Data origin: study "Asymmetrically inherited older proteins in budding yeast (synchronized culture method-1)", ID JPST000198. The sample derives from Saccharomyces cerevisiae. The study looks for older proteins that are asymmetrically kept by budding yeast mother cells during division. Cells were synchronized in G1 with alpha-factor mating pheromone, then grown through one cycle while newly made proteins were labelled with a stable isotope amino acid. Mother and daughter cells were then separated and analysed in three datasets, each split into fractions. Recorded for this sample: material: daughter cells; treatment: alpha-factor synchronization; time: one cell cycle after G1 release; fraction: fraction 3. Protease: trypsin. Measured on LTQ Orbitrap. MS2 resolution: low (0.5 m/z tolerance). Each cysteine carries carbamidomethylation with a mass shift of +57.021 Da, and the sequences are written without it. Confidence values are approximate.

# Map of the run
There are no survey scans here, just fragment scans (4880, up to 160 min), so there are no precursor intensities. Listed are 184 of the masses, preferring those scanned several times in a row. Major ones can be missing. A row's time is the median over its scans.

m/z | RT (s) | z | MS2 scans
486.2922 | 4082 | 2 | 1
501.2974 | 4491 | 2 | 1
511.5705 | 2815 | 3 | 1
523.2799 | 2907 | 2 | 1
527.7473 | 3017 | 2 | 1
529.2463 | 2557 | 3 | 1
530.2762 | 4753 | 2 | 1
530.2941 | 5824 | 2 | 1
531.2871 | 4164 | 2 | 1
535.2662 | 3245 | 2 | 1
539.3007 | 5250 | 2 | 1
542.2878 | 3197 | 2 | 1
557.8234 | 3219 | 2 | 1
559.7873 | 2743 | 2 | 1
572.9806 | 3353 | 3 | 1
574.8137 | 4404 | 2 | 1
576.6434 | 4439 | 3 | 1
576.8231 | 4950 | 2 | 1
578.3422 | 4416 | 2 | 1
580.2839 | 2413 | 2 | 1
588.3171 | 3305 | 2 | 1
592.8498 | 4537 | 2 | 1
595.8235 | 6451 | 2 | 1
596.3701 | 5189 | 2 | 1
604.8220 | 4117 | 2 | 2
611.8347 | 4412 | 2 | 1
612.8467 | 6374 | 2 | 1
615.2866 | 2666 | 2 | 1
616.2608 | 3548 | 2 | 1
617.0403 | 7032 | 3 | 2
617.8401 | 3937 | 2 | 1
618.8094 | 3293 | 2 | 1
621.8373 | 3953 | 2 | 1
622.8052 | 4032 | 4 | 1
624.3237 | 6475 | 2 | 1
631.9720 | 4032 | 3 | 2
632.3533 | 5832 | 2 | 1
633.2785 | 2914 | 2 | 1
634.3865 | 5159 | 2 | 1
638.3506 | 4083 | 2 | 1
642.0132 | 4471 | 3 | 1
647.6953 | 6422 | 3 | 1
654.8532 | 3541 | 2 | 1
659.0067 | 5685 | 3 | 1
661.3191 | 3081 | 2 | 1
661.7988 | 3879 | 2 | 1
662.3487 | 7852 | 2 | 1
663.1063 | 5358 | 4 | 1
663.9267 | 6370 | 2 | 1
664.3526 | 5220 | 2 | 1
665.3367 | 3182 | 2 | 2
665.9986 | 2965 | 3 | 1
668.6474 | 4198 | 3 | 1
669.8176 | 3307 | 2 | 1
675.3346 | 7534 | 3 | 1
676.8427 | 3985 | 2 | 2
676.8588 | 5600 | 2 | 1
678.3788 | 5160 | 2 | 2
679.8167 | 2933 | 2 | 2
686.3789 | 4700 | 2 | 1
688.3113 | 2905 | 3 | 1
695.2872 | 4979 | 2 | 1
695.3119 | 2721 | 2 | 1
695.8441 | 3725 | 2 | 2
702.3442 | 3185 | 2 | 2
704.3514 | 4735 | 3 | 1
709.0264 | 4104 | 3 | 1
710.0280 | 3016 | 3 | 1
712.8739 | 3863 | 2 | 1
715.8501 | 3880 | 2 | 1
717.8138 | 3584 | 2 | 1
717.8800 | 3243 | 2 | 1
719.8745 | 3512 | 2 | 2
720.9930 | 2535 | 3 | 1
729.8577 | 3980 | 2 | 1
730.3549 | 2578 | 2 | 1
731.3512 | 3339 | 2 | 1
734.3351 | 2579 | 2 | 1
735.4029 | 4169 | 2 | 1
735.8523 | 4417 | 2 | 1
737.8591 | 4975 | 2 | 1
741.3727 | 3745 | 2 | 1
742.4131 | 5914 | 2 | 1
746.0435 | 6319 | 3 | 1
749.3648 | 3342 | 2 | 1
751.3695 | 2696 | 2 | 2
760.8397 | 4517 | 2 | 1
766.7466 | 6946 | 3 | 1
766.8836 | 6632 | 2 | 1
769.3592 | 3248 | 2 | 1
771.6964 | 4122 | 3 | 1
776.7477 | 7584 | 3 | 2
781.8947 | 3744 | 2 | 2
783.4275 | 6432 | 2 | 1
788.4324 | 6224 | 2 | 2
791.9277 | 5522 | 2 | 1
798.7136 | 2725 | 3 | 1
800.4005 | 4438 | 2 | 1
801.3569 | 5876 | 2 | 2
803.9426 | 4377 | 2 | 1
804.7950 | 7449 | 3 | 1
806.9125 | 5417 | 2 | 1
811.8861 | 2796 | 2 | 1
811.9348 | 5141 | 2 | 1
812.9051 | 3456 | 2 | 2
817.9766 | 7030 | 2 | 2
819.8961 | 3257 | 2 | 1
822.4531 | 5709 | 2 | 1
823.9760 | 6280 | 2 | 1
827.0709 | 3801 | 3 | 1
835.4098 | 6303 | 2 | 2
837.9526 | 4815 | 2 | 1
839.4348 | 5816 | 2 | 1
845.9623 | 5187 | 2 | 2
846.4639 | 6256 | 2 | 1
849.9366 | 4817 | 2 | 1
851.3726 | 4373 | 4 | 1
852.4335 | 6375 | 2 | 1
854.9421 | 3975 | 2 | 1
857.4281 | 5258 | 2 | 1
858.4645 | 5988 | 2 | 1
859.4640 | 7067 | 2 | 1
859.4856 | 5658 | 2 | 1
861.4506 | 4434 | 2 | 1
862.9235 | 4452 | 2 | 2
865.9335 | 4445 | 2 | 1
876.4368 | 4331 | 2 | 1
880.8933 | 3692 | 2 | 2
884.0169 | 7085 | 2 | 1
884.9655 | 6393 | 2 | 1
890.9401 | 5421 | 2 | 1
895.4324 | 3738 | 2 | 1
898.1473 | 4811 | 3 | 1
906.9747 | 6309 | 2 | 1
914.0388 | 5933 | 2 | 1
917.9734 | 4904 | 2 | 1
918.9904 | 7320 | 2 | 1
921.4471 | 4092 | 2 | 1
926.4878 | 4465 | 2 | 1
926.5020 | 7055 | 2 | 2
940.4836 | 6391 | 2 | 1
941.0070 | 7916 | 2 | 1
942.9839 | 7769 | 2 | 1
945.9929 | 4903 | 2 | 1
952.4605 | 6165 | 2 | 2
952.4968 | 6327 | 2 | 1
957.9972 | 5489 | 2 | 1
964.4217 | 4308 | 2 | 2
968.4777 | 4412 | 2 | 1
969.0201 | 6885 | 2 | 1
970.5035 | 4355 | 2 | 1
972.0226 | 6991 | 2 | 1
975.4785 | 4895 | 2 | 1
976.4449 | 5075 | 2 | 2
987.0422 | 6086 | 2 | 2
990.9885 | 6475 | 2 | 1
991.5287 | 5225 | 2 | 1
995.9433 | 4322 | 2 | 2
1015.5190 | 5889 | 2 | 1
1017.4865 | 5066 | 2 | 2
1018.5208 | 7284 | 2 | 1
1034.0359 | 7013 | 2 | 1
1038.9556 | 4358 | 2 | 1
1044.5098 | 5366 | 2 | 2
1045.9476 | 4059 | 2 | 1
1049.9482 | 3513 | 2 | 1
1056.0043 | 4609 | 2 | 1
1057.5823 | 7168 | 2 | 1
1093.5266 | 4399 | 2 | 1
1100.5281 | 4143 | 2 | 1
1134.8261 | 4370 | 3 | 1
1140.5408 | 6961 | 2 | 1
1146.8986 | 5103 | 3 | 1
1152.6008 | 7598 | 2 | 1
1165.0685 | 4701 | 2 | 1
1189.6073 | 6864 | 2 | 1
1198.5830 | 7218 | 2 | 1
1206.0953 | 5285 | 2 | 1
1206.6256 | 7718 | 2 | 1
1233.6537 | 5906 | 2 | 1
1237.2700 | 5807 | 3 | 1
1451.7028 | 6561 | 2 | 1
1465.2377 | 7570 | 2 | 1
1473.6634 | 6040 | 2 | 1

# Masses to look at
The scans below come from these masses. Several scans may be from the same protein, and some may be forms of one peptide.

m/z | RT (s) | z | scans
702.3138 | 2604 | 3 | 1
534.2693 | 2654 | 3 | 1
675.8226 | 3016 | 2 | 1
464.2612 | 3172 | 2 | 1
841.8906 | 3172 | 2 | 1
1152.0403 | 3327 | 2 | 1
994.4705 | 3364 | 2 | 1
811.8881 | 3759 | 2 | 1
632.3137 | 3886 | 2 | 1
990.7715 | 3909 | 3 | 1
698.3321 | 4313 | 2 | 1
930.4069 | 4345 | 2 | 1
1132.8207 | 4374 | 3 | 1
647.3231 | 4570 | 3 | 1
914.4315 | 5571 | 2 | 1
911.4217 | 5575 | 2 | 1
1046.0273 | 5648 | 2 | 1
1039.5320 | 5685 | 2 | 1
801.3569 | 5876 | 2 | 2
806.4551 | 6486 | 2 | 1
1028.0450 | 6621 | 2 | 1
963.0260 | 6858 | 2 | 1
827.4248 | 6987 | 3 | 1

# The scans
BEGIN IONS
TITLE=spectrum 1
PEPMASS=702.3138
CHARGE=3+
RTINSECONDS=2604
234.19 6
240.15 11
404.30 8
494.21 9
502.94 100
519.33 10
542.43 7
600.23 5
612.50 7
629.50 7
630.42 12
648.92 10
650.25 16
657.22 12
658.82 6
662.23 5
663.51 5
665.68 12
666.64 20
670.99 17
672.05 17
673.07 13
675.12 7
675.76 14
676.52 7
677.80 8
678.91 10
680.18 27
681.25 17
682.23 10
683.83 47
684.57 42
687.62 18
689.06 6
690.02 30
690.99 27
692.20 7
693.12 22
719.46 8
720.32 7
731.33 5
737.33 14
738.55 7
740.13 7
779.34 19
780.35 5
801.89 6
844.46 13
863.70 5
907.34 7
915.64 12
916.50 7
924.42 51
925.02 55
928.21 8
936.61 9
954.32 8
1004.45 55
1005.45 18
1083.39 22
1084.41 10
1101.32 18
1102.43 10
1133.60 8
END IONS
What each peak is:
y(2)	234.19
b(2)-H2O	240.15
y(4)	404.30
y(9)^2	502.94
y(5)	519.33
y(6)	650.25
y(12)^2	675.76
b(13)-H2O^2	719.46
b(7)-H2O	737.33
y(13)^2	740.13
y(7)	779.34
y(7) M+1	780.35
y(8)	907.34
y(17)^2	924.42
b(17)^2	936.61
b(9)-H2O	954.32
y(9)	1004.45
y(9) M+1	1005.45
b(10)-H2O	1083.39
b(10)-H2O M+1	1084.41
b(10)	1101.32
b(10) M+1	1102.43
y(10)	1133.60
Assignment: EKPSNAQGCEPQEMDAVSK (99%)

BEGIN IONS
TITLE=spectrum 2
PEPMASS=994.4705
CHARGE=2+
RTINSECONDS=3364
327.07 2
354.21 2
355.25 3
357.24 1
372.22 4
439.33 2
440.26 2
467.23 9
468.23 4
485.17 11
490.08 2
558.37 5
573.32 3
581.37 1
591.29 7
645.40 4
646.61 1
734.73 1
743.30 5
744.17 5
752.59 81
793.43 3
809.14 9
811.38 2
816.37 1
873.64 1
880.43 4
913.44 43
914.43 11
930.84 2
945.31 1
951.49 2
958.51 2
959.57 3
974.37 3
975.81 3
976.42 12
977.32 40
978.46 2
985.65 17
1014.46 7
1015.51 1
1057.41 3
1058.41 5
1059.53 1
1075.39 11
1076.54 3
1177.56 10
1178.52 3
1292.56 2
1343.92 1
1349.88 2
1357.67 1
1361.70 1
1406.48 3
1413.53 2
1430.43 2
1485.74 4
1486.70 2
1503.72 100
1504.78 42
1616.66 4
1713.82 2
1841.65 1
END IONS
What each peak is:
b(3)-H2O	354.21
b(3)-NH3	355.25
b(3)	372.22
b(4)-H2O	467.23
b(4)	485.17
y(5)	558.37
y(6)	645.40
y(15)-H2O^2	743.30
y(15)^2	752.59
b(8)-H2O	793.43
y(16)^2	809.14
b(8)	811.38
y(8)	816.37
y(9)	913.44
y(9) M+1	914.43
b(9)	974.37
precursor-H2O^2	985.65
y(10)	1014.46
y(10) M+1	1015.51
b(10)-H2O	1057.41
b(10)-NH3	1058.41
b(10)-NH3 M+1	1059.53
b(10)	1075.39
b(10) M+1	1076.54
y(11)	1177.56
y(11) M+1	1178.52
y(14)	1406.48
b(14)-NH3	1413.53
y(15)-H2O	1485.74
y(15)	1503.72
y(15) M+1	1504.78
y(16)	1616.66
b(17)	1713.82
Assignment: QNEIPGGDYTPGNSPSVQK (99%)

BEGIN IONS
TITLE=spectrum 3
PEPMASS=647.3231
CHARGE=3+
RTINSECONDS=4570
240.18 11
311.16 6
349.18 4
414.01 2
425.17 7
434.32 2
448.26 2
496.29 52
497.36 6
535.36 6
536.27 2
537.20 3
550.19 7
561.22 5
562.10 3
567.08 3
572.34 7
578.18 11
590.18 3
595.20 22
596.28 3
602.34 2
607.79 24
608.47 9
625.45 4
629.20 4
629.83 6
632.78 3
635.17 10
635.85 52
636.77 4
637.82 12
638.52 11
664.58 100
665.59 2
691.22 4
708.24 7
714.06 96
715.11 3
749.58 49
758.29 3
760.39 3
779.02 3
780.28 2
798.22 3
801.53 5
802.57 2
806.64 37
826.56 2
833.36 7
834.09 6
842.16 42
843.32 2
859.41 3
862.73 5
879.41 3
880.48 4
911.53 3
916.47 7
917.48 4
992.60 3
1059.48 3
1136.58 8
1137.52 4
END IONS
What each peak is:
b(2)-H2O	240.18
b(3)-H2O	311.16
b(4)-H2O	425.17
b(5)-H2O	496.29
b(5)-H2O M+1	497.36
y(11)^2	572.34
b(6)-H2O	595.20
y(12)^2	607.79
y(13)^2	664.58
y(14)^2	714.06
y(15)^2	749.58
y(16)^2	806.64
y(8)	826.56
y(17)^2	842.16
Assignment: EQANAVIAAMDGTVIDGHK (99%)

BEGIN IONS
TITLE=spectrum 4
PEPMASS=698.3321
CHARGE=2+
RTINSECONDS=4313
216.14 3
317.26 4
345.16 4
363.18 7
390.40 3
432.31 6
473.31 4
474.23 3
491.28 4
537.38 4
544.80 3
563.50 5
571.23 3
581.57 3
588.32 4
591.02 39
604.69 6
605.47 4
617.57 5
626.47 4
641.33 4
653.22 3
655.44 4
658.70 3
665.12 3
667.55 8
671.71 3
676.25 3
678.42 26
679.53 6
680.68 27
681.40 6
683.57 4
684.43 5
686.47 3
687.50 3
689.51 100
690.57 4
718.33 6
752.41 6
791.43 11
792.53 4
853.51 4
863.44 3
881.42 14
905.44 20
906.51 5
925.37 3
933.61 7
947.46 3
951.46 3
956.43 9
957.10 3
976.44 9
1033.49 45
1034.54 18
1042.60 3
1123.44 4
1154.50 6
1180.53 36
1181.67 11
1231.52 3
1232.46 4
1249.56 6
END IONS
What each peak is:
b(2)	216.14
y(3)	317.26
b(3)-H2O	345.16
b(3)	363.18
y(4)	432.31
b(5)-H2O	473.31
b(5)	491.28
b(6)-NH3	588.32
y(11)^2	591.02
y(12)^2	641.33
y(6)	678.42
y(6) M+1	679.53
precursor-H2O^2	689.51
b(7)	718.33
y(7)	791.43
y(7) M+1	792.53
y(8)	905.44
y(8) M+1	906.51
b(9)-NH3	947.46
y(9)	976.44
y(10)	1033.49
y(10) M+1	1034.54
y(11)	1180.53
y(11) M+1	1181.67
b(12)-H2O	1231.52
b(12)-NH3	1232.46
b(12)	1249.56
Assignment: NTFGANIDMDGIK (99%)

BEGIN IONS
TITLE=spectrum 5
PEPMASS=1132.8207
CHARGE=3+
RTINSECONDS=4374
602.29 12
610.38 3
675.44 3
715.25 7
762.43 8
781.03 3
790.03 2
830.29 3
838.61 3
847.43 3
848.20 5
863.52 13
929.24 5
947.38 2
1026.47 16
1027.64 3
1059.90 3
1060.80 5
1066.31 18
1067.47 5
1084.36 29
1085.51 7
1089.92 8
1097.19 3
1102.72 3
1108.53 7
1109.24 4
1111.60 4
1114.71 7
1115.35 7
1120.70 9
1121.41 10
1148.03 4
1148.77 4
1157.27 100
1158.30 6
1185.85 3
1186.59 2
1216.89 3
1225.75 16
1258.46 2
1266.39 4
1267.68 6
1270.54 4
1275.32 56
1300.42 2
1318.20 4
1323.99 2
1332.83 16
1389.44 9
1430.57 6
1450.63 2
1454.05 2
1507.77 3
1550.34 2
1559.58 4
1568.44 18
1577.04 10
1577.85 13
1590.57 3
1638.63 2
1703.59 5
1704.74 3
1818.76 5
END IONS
What each peak is:
b(5)-H2O	602.29
y(7)	675.44
b(6)-H2O	715.25
y(8)	762.43
b(7)-H2O	830.29
b(15)^2	847.43
b(7)	848.20
y(9)	863.52
b(8)	947.38
y(10)	1026.47
y(10) M+1	1027.64
y(19)^2	1059.90
b(9)-H2O	1066.31
b(9)	1084.36
b(9) M+1	1085.51
y(29)^3	1089.92
y(20)^2	1108.53
b(19)^2	1120.70
y(21)^2 or y(11)	1157.27
y(22)^2	1225.75
b(21)^2	1267.68
y(12)	1270.54
y(23)^2	1275.32
b(22)^2	1318.20
y(24)^2	1332.83
y(25)^2	1389.44
y(13)	1430.57
b(28)^2	1577.04
y(15)	1703.59
y(15) M+1	1704.74
y(16)	1818.76
Assignment: ESCNEIDVHPPGKDDLCCIMYTSGSTGEPK (99%)

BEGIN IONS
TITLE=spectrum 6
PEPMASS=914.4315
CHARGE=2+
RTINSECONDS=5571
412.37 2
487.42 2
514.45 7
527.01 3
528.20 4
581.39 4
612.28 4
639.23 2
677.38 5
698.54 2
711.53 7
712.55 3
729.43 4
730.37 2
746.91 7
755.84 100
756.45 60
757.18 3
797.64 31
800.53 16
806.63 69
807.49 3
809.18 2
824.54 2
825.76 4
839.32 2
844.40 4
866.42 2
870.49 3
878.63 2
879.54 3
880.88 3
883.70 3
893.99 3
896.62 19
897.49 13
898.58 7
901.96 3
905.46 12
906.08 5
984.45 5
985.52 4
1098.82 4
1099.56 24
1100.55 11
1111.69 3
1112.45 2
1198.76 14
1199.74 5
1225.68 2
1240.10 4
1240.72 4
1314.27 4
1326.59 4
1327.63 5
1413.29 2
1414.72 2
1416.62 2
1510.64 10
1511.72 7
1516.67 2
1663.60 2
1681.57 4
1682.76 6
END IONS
What each peak is:
y(4)	514.45
b(6)-H2O	612.28
y(5)	677.38
b(7)	729.43
y(12)^2	755.84
y(13)-H2O^2	797.64
y(13)^2	806.63
y(6)	824.54
b(8)	844.40
precursor-H2O^2	905.46
y(7)	984.45
y(7) M+1	985.52
y(8)	1099.56
y(8) M+1	1100.55
y(9)	1198.76
y(9) M+1	1199.74
y(10)	1326.59
y(12) or b(13)-H2O	1510.64
Assignment: SETPSQVDCFYTLFK[Label:13C(6)] (99%)

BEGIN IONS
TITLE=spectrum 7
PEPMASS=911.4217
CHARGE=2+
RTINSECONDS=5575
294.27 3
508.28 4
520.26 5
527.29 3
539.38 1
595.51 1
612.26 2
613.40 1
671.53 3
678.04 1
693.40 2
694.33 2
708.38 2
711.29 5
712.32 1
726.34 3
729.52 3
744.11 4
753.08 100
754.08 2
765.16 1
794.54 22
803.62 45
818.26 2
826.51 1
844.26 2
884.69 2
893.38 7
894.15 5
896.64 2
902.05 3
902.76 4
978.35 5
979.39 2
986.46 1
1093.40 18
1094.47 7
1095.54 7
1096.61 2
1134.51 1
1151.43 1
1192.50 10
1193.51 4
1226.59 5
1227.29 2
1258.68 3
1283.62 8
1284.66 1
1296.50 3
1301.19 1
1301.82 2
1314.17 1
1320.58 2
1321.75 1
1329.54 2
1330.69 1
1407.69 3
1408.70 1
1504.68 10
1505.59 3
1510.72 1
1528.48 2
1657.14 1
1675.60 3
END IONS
Compared with scan 6, this peptide measures about 6.02 Da lighter. Recurring here: that scan's b(7). Shifted by that mass: that scan's y(4) to 508.28, y(5) to 671.53, y(6) to 818.26, y(7) to 978.35, y(8) to 1093.40.
What each peak is:
y(2)	294.27
y(4)	508.28
b(6)-H2O	612.26
b(6)-H2O M+1	613.40
y(5)	671.53
b(7)-H2O	711.29
b(7)	729.52
y(12)^2	753.08
y(13)-H2O^2	794.54
y(13)^2	803.62
y(6)	818.26
y(7)	978.35
y(7) M+1	979.39
y(8)	1093.40
y(8) M+1	1094.47
b(10)	1151.43
y(9)	1192.50
y(9) M+1	1193.51
b(11)-H2O	1296.50
y(10)	1320.58
y(10) M+1	1321.75
y(11)	1407.69
y(11) M+1	1408.70
y(12)	1504.68
y(12) M+1	1505.59
b(13)	1528.48
b(14)	1675.60
Assignment: SETPSQVDCFYTLFK (99%)

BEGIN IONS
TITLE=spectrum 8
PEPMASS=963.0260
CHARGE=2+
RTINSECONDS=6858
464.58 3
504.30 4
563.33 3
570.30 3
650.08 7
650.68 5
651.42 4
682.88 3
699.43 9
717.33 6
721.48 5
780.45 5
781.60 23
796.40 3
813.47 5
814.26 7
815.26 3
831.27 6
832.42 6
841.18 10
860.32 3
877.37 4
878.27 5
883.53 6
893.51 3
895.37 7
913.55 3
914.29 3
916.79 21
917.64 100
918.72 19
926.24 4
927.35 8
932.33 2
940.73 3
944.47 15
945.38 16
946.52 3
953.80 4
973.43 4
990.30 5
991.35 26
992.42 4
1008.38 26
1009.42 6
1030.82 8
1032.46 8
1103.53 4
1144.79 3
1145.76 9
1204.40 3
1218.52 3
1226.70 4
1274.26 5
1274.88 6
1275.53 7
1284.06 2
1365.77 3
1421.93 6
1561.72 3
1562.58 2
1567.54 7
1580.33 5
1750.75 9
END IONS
What each peak is:
b(4)	504.30
y(5)	563.33
b(5)	651.42
y(7)	721.48
b(6)	780.45
b(7)-H2O	877.37
b(7)-NH3	878.27
b(7)	895.37
y(9)	917.64
y(9) M+1	918.72
b(8)-NH3	991.35
b(8)-NH3 M+1	992.42
b(8)	1008.38
b(8) M+1	1009.42
y(10)	1030.82
y(11)	1145.76
y(12)	1274.88
b(11)	1275.53
y(13)	1421.93
Assignment: IFNEFEDIPVASVLGIR[Label:13C(6)] (99%)

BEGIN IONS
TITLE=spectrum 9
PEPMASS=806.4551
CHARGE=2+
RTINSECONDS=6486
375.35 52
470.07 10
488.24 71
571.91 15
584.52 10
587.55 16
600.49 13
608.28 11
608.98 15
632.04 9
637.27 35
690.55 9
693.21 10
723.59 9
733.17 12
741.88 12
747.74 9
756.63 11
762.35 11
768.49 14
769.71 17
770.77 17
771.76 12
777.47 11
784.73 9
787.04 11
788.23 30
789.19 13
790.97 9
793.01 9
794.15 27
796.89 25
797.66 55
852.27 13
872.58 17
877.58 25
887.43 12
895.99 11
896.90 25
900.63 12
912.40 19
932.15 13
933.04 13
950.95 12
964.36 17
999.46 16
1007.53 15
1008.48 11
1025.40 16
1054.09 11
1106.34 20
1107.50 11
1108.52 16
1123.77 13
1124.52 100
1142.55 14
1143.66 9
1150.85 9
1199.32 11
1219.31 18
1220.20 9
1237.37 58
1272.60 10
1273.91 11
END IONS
What each peak is:
y(3)	375.35
y(4)	488.24
precursor-H2O^2	797.66
y(8)	900.63
b(8)	912.40
y(9)	999.46
b(9)-H2O	1007.53
b(9)	1025.40
b(10)	1124.52
b(11)	1237.37
Assignment: QIEELVEAIVLPMK (99%)

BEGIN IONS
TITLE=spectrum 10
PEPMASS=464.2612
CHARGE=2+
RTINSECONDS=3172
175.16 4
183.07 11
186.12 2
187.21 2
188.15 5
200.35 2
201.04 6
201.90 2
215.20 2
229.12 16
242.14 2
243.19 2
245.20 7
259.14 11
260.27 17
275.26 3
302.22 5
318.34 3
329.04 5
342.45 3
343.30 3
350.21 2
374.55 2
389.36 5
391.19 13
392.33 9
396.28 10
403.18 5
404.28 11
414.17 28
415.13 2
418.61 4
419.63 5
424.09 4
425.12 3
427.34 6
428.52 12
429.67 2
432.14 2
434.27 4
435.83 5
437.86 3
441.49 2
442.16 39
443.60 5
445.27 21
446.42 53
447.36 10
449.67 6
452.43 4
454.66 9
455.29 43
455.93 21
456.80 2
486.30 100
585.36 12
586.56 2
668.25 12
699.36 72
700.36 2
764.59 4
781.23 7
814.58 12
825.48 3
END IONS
What each peak is:
a(2)	201.04
b(2)	229.12
y(2)-H2O	242.14
y(2)	260.27
b(3)	343.30
y(3)	389.36
b(4)	442.16
precursor-H2O^2	455.29
y(4)	486.30
y(5)	585.36
y(5) M+1	586.56
b(6)	668.25
y(6)	699.36
y(6) M+1	700.36
y(7)	814.58
Assignment: LDNVPEIK (99%)

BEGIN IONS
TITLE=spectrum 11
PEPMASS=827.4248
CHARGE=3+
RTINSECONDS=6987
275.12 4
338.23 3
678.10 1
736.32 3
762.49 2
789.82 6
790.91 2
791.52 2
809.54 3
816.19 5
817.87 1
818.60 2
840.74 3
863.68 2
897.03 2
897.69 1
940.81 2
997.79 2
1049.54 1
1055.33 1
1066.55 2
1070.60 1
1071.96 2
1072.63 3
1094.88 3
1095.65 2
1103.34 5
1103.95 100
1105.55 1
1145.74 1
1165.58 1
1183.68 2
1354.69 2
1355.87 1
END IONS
What each peak is:
b(2)	275.12
y(2)	338.23
y(19)^3	736.32
y(20)^3	789.82
y(14)^2	840.74
y(17)^2	997.79
y(19)-H2O^2	1094.88
y(19)^2	1103.95
y(11)	1354.69
y(11) M+1	1355.87
Assignment: NCPDNSIVLLPIVDLLNHDYR (90%)

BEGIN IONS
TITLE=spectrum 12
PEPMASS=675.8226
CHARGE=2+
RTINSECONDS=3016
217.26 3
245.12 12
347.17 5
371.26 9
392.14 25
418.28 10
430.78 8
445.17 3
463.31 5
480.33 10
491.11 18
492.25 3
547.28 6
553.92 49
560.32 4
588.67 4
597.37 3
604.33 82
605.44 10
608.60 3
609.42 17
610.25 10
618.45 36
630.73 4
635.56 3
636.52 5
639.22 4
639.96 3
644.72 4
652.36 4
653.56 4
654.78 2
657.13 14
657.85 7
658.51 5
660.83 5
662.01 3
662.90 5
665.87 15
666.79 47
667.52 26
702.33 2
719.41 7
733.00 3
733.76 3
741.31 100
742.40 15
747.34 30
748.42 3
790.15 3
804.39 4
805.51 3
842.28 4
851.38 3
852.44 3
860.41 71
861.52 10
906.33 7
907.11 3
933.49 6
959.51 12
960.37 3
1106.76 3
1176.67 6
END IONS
What each peak is:
b(2)	245.12
b(6)^2	371.26
b(3)	392.14
y(7)^2	430.78
y(8)^2	480.33
b(4)	491.11
b(4) M+1	492.25
y(9)^2	553.92
b(5)	604.33
b(5) M+1	605.44
y(10)-H2O^2	609.42
y(5)	610.25
y(10)^2	618.45
precursor-H2O^2	666.79
b(6)	741.31
b(6) M+1	742.40
y(6)	747.34
y(6) M+1	748.42
y(7)	860.41
y(7) M+1	861.52
y(8)	959.51
y(8) M+1	960.37
Assignment: DEFVLHGENER[Label:13C(6)] (99%)

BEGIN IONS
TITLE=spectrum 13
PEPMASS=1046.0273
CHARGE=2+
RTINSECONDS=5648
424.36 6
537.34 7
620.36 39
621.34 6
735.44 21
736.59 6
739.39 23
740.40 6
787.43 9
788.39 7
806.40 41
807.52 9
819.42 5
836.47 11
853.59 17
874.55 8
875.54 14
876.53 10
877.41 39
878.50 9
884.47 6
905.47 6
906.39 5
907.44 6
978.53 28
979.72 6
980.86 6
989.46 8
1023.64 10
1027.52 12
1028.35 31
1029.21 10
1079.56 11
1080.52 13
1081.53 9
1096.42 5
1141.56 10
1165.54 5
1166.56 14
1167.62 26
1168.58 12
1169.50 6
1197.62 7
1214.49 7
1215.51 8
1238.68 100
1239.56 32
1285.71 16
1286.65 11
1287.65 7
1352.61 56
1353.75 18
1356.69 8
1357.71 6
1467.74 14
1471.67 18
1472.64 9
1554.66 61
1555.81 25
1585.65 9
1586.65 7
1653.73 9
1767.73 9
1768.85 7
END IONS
What each peak is:
b(5)	537.34
y(5)	620.36
y(5) M+1	621.34
y(6)	735.44
y(6) M+1	736.59
b(7)	739.39
b(7) M+1	740.40
y(7)	806.40
y(7) M+1	807.52
b(8)-NH3	836.47
b(8)	853.59
y(16)-H2O^2	875.54
y(8)	877.41
y(8) M+1	878.50
y(16)^2	884.47
y(9)	978.53
y(9) M+1	979.72
y(18)^2	989.46
b(10)-NH3	1096.42
y(10)	1141.56
b(11)-NH3	1197.62
b(11)	1214.49
y(11)	1238.68
y(11) M+1	1239.56
b(12)	1285.71
b(12) M+1	1286.65
y(12)	1352.61
y(12) M+1	1353.75
b(13)	1356.69
b(13) M+1	1357.71
y(13)	1467.74
b(14)	1471.67
b(14) M+1	1472.64
y(14)	1554.66
y(14) M+1	1555.81
b(15)	1585.65
b(15) M+1	1586.65
y(15)	1653.73
y(16)	1767.73
y(16) M+1	1768.85
Assignment: LPINVSDNPYTAADNFLAR (99%)

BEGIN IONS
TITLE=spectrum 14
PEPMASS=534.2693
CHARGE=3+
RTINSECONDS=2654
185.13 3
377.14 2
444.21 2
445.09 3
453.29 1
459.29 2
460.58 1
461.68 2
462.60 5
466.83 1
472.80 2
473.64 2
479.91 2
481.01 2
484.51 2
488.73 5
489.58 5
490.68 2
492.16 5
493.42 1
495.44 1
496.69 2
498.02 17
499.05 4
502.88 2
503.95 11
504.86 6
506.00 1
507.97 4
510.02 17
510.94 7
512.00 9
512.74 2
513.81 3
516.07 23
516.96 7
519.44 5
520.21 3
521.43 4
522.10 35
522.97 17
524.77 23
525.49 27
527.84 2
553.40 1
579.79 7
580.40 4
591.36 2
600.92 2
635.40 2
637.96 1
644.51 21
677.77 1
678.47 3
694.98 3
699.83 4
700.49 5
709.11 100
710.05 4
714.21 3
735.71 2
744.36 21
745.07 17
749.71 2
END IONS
What each peak is:
b(2)	185.13
y(4)	492.16
y(10)^2	579.79
y(11)^2	644.51
y(12)^2	709.11
y(13)^2	744.36
Assignment: IAEENRPLSVDSDR (99%)

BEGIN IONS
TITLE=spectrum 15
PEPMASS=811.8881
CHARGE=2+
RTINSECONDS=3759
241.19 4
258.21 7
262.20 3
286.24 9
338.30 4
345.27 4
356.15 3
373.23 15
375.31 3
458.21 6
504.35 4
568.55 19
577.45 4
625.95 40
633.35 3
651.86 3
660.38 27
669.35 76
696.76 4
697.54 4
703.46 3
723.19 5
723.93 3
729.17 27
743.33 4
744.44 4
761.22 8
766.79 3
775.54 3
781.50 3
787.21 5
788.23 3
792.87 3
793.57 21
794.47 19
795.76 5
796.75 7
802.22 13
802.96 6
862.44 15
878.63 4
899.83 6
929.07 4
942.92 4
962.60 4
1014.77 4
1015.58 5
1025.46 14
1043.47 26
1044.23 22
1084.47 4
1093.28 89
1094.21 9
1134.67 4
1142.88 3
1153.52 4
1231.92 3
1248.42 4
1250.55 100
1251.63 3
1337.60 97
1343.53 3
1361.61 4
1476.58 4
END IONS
What each peak is:
a(2)	258.21
y(2)	262.20
b(2)	286.24
a(3)	345.27
b(3)-NH3	356.15
b(3)	373.23
y(3)	375.31
y(4)	504.35
y(9)-H2O^2	568.55
y(9)^2	577.45
y(10)^2	625.95
y(5)	633.35
y(11)-H2O^2	660.38
y(11)^2	669.35
precursor-H2O^2	802.96
y(7) or b(7)	862.44
y(8)	1025.46
y(9)	1153.52
b(10)	1248.42
y(10)	1250.55
y(10) M+1	1251.63
y(11)	1337.60
b(11)-H2O	1343.53
b(11)	1361.61
b(12)	1476.58
Assignment: WVSPQYTQEEIDK (99%)

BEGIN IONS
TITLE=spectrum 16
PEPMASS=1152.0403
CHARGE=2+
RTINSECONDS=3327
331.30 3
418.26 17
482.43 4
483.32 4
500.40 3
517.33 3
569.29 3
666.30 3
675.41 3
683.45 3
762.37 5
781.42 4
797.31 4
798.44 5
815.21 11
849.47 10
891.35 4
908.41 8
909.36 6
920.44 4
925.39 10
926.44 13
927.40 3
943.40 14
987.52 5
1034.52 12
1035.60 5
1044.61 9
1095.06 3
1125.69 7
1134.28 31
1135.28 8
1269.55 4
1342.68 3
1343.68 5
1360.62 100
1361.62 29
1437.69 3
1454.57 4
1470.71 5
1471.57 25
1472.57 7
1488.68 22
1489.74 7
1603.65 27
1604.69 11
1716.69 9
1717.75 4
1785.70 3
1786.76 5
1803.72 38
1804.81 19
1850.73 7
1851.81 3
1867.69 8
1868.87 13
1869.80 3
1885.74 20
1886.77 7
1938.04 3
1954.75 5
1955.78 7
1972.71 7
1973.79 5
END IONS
What each peak is:
y(3)	331.30
y(4)	418.26
y(5)	517.33
b(6)-H2O	569.29
y(7)	675.41
b(7)-NH3	683.45
y(8)	762.37
b(8)-H2O	797.31
b(8)-NH3	798.44
b(8)	815.21
y(9)	849.47
y(10)	920.44
b(9)-H2O	925.39
b(9)-NH3	926.44
b(9)-NH3 M+1	927.40
b(9)	943.40
y(20)^2	987.52
y(11)	1034.52
y(11) M+1	1035.60
y(21)^2	1044.61
y(22)^2	1095.06
b(12)	1269.55
y(14)-H2O	1342.68
y(14)-NH3	1343.68
y(14)	1360.62
y(14) M+1	1361.62
b(14)-NH3	1437.69
b(14)	1454.57
y(15)-H2O	1470.71
y(15)-NH3	1471.57
y(15)-NH3 M+1	1472.57
y(15)	1488.68
y(15) M+1	1489.74
y(16)	1603.65
y(16) M+1	1604.69
y(17)	1716.69
y(17) M+1	1717.75
y(18)-H2O	1785.70
y(18)	1803.72
y(18) M+1	1804.81
b(19)-H2O	1867.69
b(19)-NH3	1868.87
b(19)-NH3 M+1	1869.80
b(19)	1885.74
b(19) M+1	1886.77
b(20)-H2O	1954.75
b(20)	1972.71
Assignment: NTNGISLDQPNDNASSSAVSPSK (99%)

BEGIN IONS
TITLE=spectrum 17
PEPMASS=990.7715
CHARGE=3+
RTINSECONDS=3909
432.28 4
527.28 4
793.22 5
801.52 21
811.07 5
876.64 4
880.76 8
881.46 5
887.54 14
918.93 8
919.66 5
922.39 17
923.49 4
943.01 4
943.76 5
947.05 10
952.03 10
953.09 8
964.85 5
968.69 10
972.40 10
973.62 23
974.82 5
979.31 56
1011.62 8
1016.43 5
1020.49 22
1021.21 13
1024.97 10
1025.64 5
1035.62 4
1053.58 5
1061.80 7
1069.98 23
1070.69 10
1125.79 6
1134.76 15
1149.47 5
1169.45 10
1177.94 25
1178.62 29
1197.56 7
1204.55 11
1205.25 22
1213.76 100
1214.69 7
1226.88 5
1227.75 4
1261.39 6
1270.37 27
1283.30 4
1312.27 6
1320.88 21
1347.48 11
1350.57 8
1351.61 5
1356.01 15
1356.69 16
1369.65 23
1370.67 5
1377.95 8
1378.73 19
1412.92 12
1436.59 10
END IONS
What each peak is:
b(4)	432.28
b(5)-H2O	527.28
y(14)^2	801.52
b(15)^2	811.07
y(24)^3	880.76
y(16)^2	887.54
y(8)	922.39
y(8) M+1	923.49
y(17)-H2O^2	943.01
y(17)^2	952.03
b(18)^2	968.69
y(18)^2	1020.49
b(19)^2	1024.97
y(9)	1035.62
b(20)^2	1053.58
y(19)^2	1069.98
y(20)^2	1134.76
y(10)	1149.47
y(21)^2	1177.94
b(11)	1197.56
y(22)-H2O^2	1204.55
y(22)^2	1213.76
y(23)^2	1270.37
y(24)^2	1320.88
y(12)	1350.57
b(25)^2	1356.01
b(13)	1369.65
b(13) M+1	1370.67
b(26)^2	1412.92
Assignment: NTDTIASEVHEGDNHSNNLGSMEEEIK (99%)

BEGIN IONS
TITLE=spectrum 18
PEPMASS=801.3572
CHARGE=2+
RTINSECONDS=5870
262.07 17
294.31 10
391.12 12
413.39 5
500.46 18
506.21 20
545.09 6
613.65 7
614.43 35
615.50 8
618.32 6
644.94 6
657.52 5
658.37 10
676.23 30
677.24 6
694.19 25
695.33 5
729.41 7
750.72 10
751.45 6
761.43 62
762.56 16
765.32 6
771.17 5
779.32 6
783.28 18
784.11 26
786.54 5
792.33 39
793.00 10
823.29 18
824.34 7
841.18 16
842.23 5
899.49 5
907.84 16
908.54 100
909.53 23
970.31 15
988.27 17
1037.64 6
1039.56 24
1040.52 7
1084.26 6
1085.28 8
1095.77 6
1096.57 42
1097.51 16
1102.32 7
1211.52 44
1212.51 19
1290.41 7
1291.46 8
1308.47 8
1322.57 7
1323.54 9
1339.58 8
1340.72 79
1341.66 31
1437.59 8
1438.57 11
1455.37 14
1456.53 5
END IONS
What each peak is:
b(2)	262.07
b(3)	391.12
y(3)	413.39
y(4)	500.46
b(4)	506.21
b(5)-H2O	545.09
y(5)	614.43
y(5) M+1	615.50
b(6)-H2O	676.23
b(6)	694.19
b(6) M+1	695.33
y(12)^2	750.72
y(6)	761.43
y(6) M+1	762.56
precursor-H2O^2	792.33
b(7)-H2O	823.29
b(7)-H2O M+1	824.34
b(7)	841.18
b(7) M+1	842.23
y(7)	908.54
y(7) M+1	909.53
b(8)-H2O	970.31
b(8)	988.27
y(8)	1039.56
y(8) M+1	1040.52
b(9)-H2O	1084.26
b(9)-NH3	1085.28
y(9)	1096.57
y(9) M+1	1097.51
b(9)	1102.32
y(10)	1211.52
y(10) M+1	1212.51
y(11)-H2O	1322.57
y(11)-NH3	1323.54
y(11)	1340.72
y(11) M+1	1341.66
Assignment: TCEDGMFFNSLFK[Label:13C(6)] (99%)

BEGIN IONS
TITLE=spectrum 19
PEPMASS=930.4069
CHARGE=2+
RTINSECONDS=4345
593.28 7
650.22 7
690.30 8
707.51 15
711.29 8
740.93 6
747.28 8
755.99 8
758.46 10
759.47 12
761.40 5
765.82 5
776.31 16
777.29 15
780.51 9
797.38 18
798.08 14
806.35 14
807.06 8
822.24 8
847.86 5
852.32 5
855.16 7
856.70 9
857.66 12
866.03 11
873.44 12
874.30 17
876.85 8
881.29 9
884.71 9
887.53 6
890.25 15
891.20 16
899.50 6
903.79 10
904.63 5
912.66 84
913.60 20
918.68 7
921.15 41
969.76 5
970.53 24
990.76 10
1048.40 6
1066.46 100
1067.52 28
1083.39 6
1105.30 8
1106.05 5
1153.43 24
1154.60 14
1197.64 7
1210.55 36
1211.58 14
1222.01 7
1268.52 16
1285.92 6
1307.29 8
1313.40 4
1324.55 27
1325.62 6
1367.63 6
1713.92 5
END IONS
What each peak is:
y(5)	593.28
b(5)	650.22
b(6)-NH3 or y(6)-NH3	690.30
y(6) or b(6)	707.51
y(13)^2	755.99
b(7)-H2O	776.31
y(14)^2	806.35
y(7)	822.24
y(15)-H2O^2	847.86
b(8)-H2O	873.44
b(8)-NH3	874.30
b(8)	891.20
precursor-H2O^2	921.15
y(9)-H2O	1048.40
y(9)	1066.46
y(9) M+1	1067.52
y(10) or b(10)	1153.43
y(11)	1210.55
y(11) M+1	1211.58
y(12)	1324.55
y(12) M+1	1325.62
b(15)	1713.92
Assignment: FTTWNGSPFDNSTEEK (99%)

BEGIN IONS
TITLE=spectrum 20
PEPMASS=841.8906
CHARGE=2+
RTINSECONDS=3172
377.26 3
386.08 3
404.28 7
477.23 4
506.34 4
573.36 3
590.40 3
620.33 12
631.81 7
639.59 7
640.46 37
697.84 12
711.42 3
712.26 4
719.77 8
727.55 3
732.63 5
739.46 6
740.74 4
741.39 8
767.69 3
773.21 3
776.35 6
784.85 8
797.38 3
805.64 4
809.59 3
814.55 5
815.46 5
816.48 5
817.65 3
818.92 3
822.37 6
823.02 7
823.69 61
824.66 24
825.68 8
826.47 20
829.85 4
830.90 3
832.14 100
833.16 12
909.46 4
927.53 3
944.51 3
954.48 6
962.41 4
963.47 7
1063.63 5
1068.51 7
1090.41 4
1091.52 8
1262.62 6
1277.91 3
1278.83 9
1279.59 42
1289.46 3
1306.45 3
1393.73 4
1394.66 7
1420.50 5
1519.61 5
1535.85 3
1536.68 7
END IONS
What each peak is:
b(4)-H2O	386.08
y(11)^2	640.46
y(12)^2	697.84
b(7)-NH3	712.26
y(6)	739.46
y(13)^2	741.39
y(14)^2	784.85
y(7)	826.47
y(8)	954.48
y(9)	1068.51
y(11)-NH3	1262.62
y(11)	1279.59
y(12)	1394.66
Assignment: NSSDPNNQSLNEMVK[Label:13C(6)] (99%)

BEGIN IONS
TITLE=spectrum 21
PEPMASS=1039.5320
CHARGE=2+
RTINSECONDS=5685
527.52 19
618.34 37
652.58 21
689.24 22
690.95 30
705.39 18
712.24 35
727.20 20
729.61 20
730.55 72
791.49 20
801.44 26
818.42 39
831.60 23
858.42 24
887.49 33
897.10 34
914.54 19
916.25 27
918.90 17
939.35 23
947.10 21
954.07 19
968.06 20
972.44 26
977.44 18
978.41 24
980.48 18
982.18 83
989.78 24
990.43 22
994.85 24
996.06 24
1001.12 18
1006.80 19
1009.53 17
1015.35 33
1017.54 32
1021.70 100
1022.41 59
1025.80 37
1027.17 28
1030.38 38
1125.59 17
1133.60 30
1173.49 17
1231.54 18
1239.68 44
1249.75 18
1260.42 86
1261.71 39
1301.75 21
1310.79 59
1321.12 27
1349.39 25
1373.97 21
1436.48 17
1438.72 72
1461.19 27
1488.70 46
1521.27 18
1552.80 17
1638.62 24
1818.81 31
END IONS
What each peak is:
y(5)	618.34
y(6)	689.24
b(6)	705.39
b(7)-NH3	801.44
b(7)	818.42
b(8)-NH3	858.42
y(9)	1017.54
precursor-H2O^2	1030.38
b(12)	1261.71
y(14)	1488.70
b(17)	1818.81
Assignment: AYNLQDLGADTVQANLMLK (98%)

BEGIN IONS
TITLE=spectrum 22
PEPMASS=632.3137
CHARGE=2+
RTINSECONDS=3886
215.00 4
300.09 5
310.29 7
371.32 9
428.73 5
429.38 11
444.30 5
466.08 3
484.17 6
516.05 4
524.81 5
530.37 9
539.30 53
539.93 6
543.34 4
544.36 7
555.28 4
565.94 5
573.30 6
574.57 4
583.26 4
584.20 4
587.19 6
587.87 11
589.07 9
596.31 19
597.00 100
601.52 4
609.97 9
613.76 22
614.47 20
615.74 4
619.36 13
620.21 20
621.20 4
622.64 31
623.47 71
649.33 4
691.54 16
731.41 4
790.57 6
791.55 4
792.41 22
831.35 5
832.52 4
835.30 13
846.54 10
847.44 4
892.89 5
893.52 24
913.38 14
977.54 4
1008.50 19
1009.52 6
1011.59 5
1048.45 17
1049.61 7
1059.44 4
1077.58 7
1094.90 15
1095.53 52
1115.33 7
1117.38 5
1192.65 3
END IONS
What each peak is:
b(4)	371.32
y(3)	429.38
a(5)	444.30
y(9)-H2O^2	539.30
y(4)	544.36
b(6)-H2O	555.28
b(6)	573.30
y(10)-H2O^2	587.87
y(10)^2	597.00
precursor-H2O^2	623.47
y(5)	691.54
y(6)	792.41
b(8)	835.30
y(7)	893.52
y(8)	1008.50
y(8) M+1	1009.52
y(9)-H2O	1077.58
y(9)	1095.53
y(10)	1192.65
Assignment: APSDTTFDLYK[Label:13C(6)] (99%)

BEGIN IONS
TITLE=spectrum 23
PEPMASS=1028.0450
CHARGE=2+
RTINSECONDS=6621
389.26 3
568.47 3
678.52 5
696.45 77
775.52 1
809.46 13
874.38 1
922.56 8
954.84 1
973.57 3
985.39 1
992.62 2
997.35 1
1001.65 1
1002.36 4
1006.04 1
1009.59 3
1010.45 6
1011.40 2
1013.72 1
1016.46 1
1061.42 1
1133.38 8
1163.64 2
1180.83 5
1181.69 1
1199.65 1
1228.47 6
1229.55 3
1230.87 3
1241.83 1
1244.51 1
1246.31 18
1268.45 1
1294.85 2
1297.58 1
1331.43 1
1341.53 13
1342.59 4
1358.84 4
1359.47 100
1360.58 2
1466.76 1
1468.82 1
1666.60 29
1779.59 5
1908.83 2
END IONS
What each peak is:
y(3)	389.26
y(6)	696.45
y(7)	809.46
y(8)	922.56
b(9)-H2O	1002.36
b(10)	1133.38
b(11)-H2O	1228.47
b(11)	1246.31
y(11)	1294.85
b(12)-H2O	1341.53
b(12)	1359.47
b(12) M+1	1360.58
b(15)	1666.60
b(16)	1779.59
b(17)	1908.83
Assignment: CALDETAMQIILPPLIEK (99%)

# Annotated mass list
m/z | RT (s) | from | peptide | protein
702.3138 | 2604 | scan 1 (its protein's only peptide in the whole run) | EKPSNAQGCEPQEMDAVSK | SIP2 (rests on one peptide)
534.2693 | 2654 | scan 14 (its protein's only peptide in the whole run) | IAEENRPLSVDSDR | GEF1 (rests on one peptide)
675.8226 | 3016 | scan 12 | DEFVLHGENER[Label:13C(6)] | RPA49
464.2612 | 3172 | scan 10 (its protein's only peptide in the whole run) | LDNVPEIK | DID2 (rests on one peptide)
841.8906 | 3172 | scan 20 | NSSDPNNQSLNEMVK[Label:13C(6)] | NUP192
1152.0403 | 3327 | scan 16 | NTNGISLDQPNDNASSSAVSPSK | DOA1
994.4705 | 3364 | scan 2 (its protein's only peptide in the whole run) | QNEIPGGDYTPGNSPSVQK | CHS6 (rests on one peptide)
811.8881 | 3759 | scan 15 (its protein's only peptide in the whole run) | WVSPQYTQEEIDK | APN1 (rests on one peptide)
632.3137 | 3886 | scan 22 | APSDTTFDLYK[Label:13C(6)] | RPA49
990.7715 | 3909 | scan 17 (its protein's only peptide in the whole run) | NTDTIASEVHEGDNHSNNLGSMEEEIK | GYP5 (rests on one peptide)
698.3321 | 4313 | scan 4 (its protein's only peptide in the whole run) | NTFGANIDMDGIK | RSN1 (rests on one peptide)
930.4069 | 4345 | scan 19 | FTTWNGSPFDNSTEEK | NUP192
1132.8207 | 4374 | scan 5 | ESCNEIDVHPPGKDDLCCIMYTSGSTGEPK | FAA1
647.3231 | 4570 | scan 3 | EQANAVIAAMDGTVIDGHK | MRD1
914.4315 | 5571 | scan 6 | SETPSQVDCFYTLFK[Label:13C(6)] | UBP2
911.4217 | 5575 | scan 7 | SETPSQVDCFYTLFK | UBP2
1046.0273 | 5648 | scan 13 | LPINVSDNPYTAADNFLAR | DOA1
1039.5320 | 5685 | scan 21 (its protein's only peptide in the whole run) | AYNLQDLGADTVQANLMLK | RIB1 (rests on one peptide)
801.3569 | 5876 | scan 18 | TCEDGMFFNSLFK[Label:13C(6)] | VAC14
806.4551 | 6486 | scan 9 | QIEELVEAIVLPMK | RPT5
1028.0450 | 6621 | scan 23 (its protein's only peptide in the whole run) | CALDETAMQIILPPLIEK | KAP104 (rests on one peptide)
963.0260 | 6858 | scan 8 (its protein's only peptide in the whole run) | IFNEFEDIPVASVLGIR[Label:13C(6)] | IES1 (rests on one peptide)
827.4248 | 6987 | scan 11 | NCPDNSIVLLPIVDLLNHDYR | RKM1

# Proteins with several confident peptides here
- Scans 12 and 22: 2 peptides of DNA-directed RNA polymerase I subunit RPA49 (RPA49, Q01080). These scans cover residues 32-42 and 49-59 of its 415 residues.
- Scans 13 and 16: 2 peptides of Protein DOA1 (DOA1, P36037). These scans cover residues 402-420 and 438-460 of its 715 residues.
- Scans 19 and 20: 2 peptides of Nucleoporin NUP192 (NUP192, P47054). These scans cover residues 1119-1134 and 1654-1668 of its 1683 residues.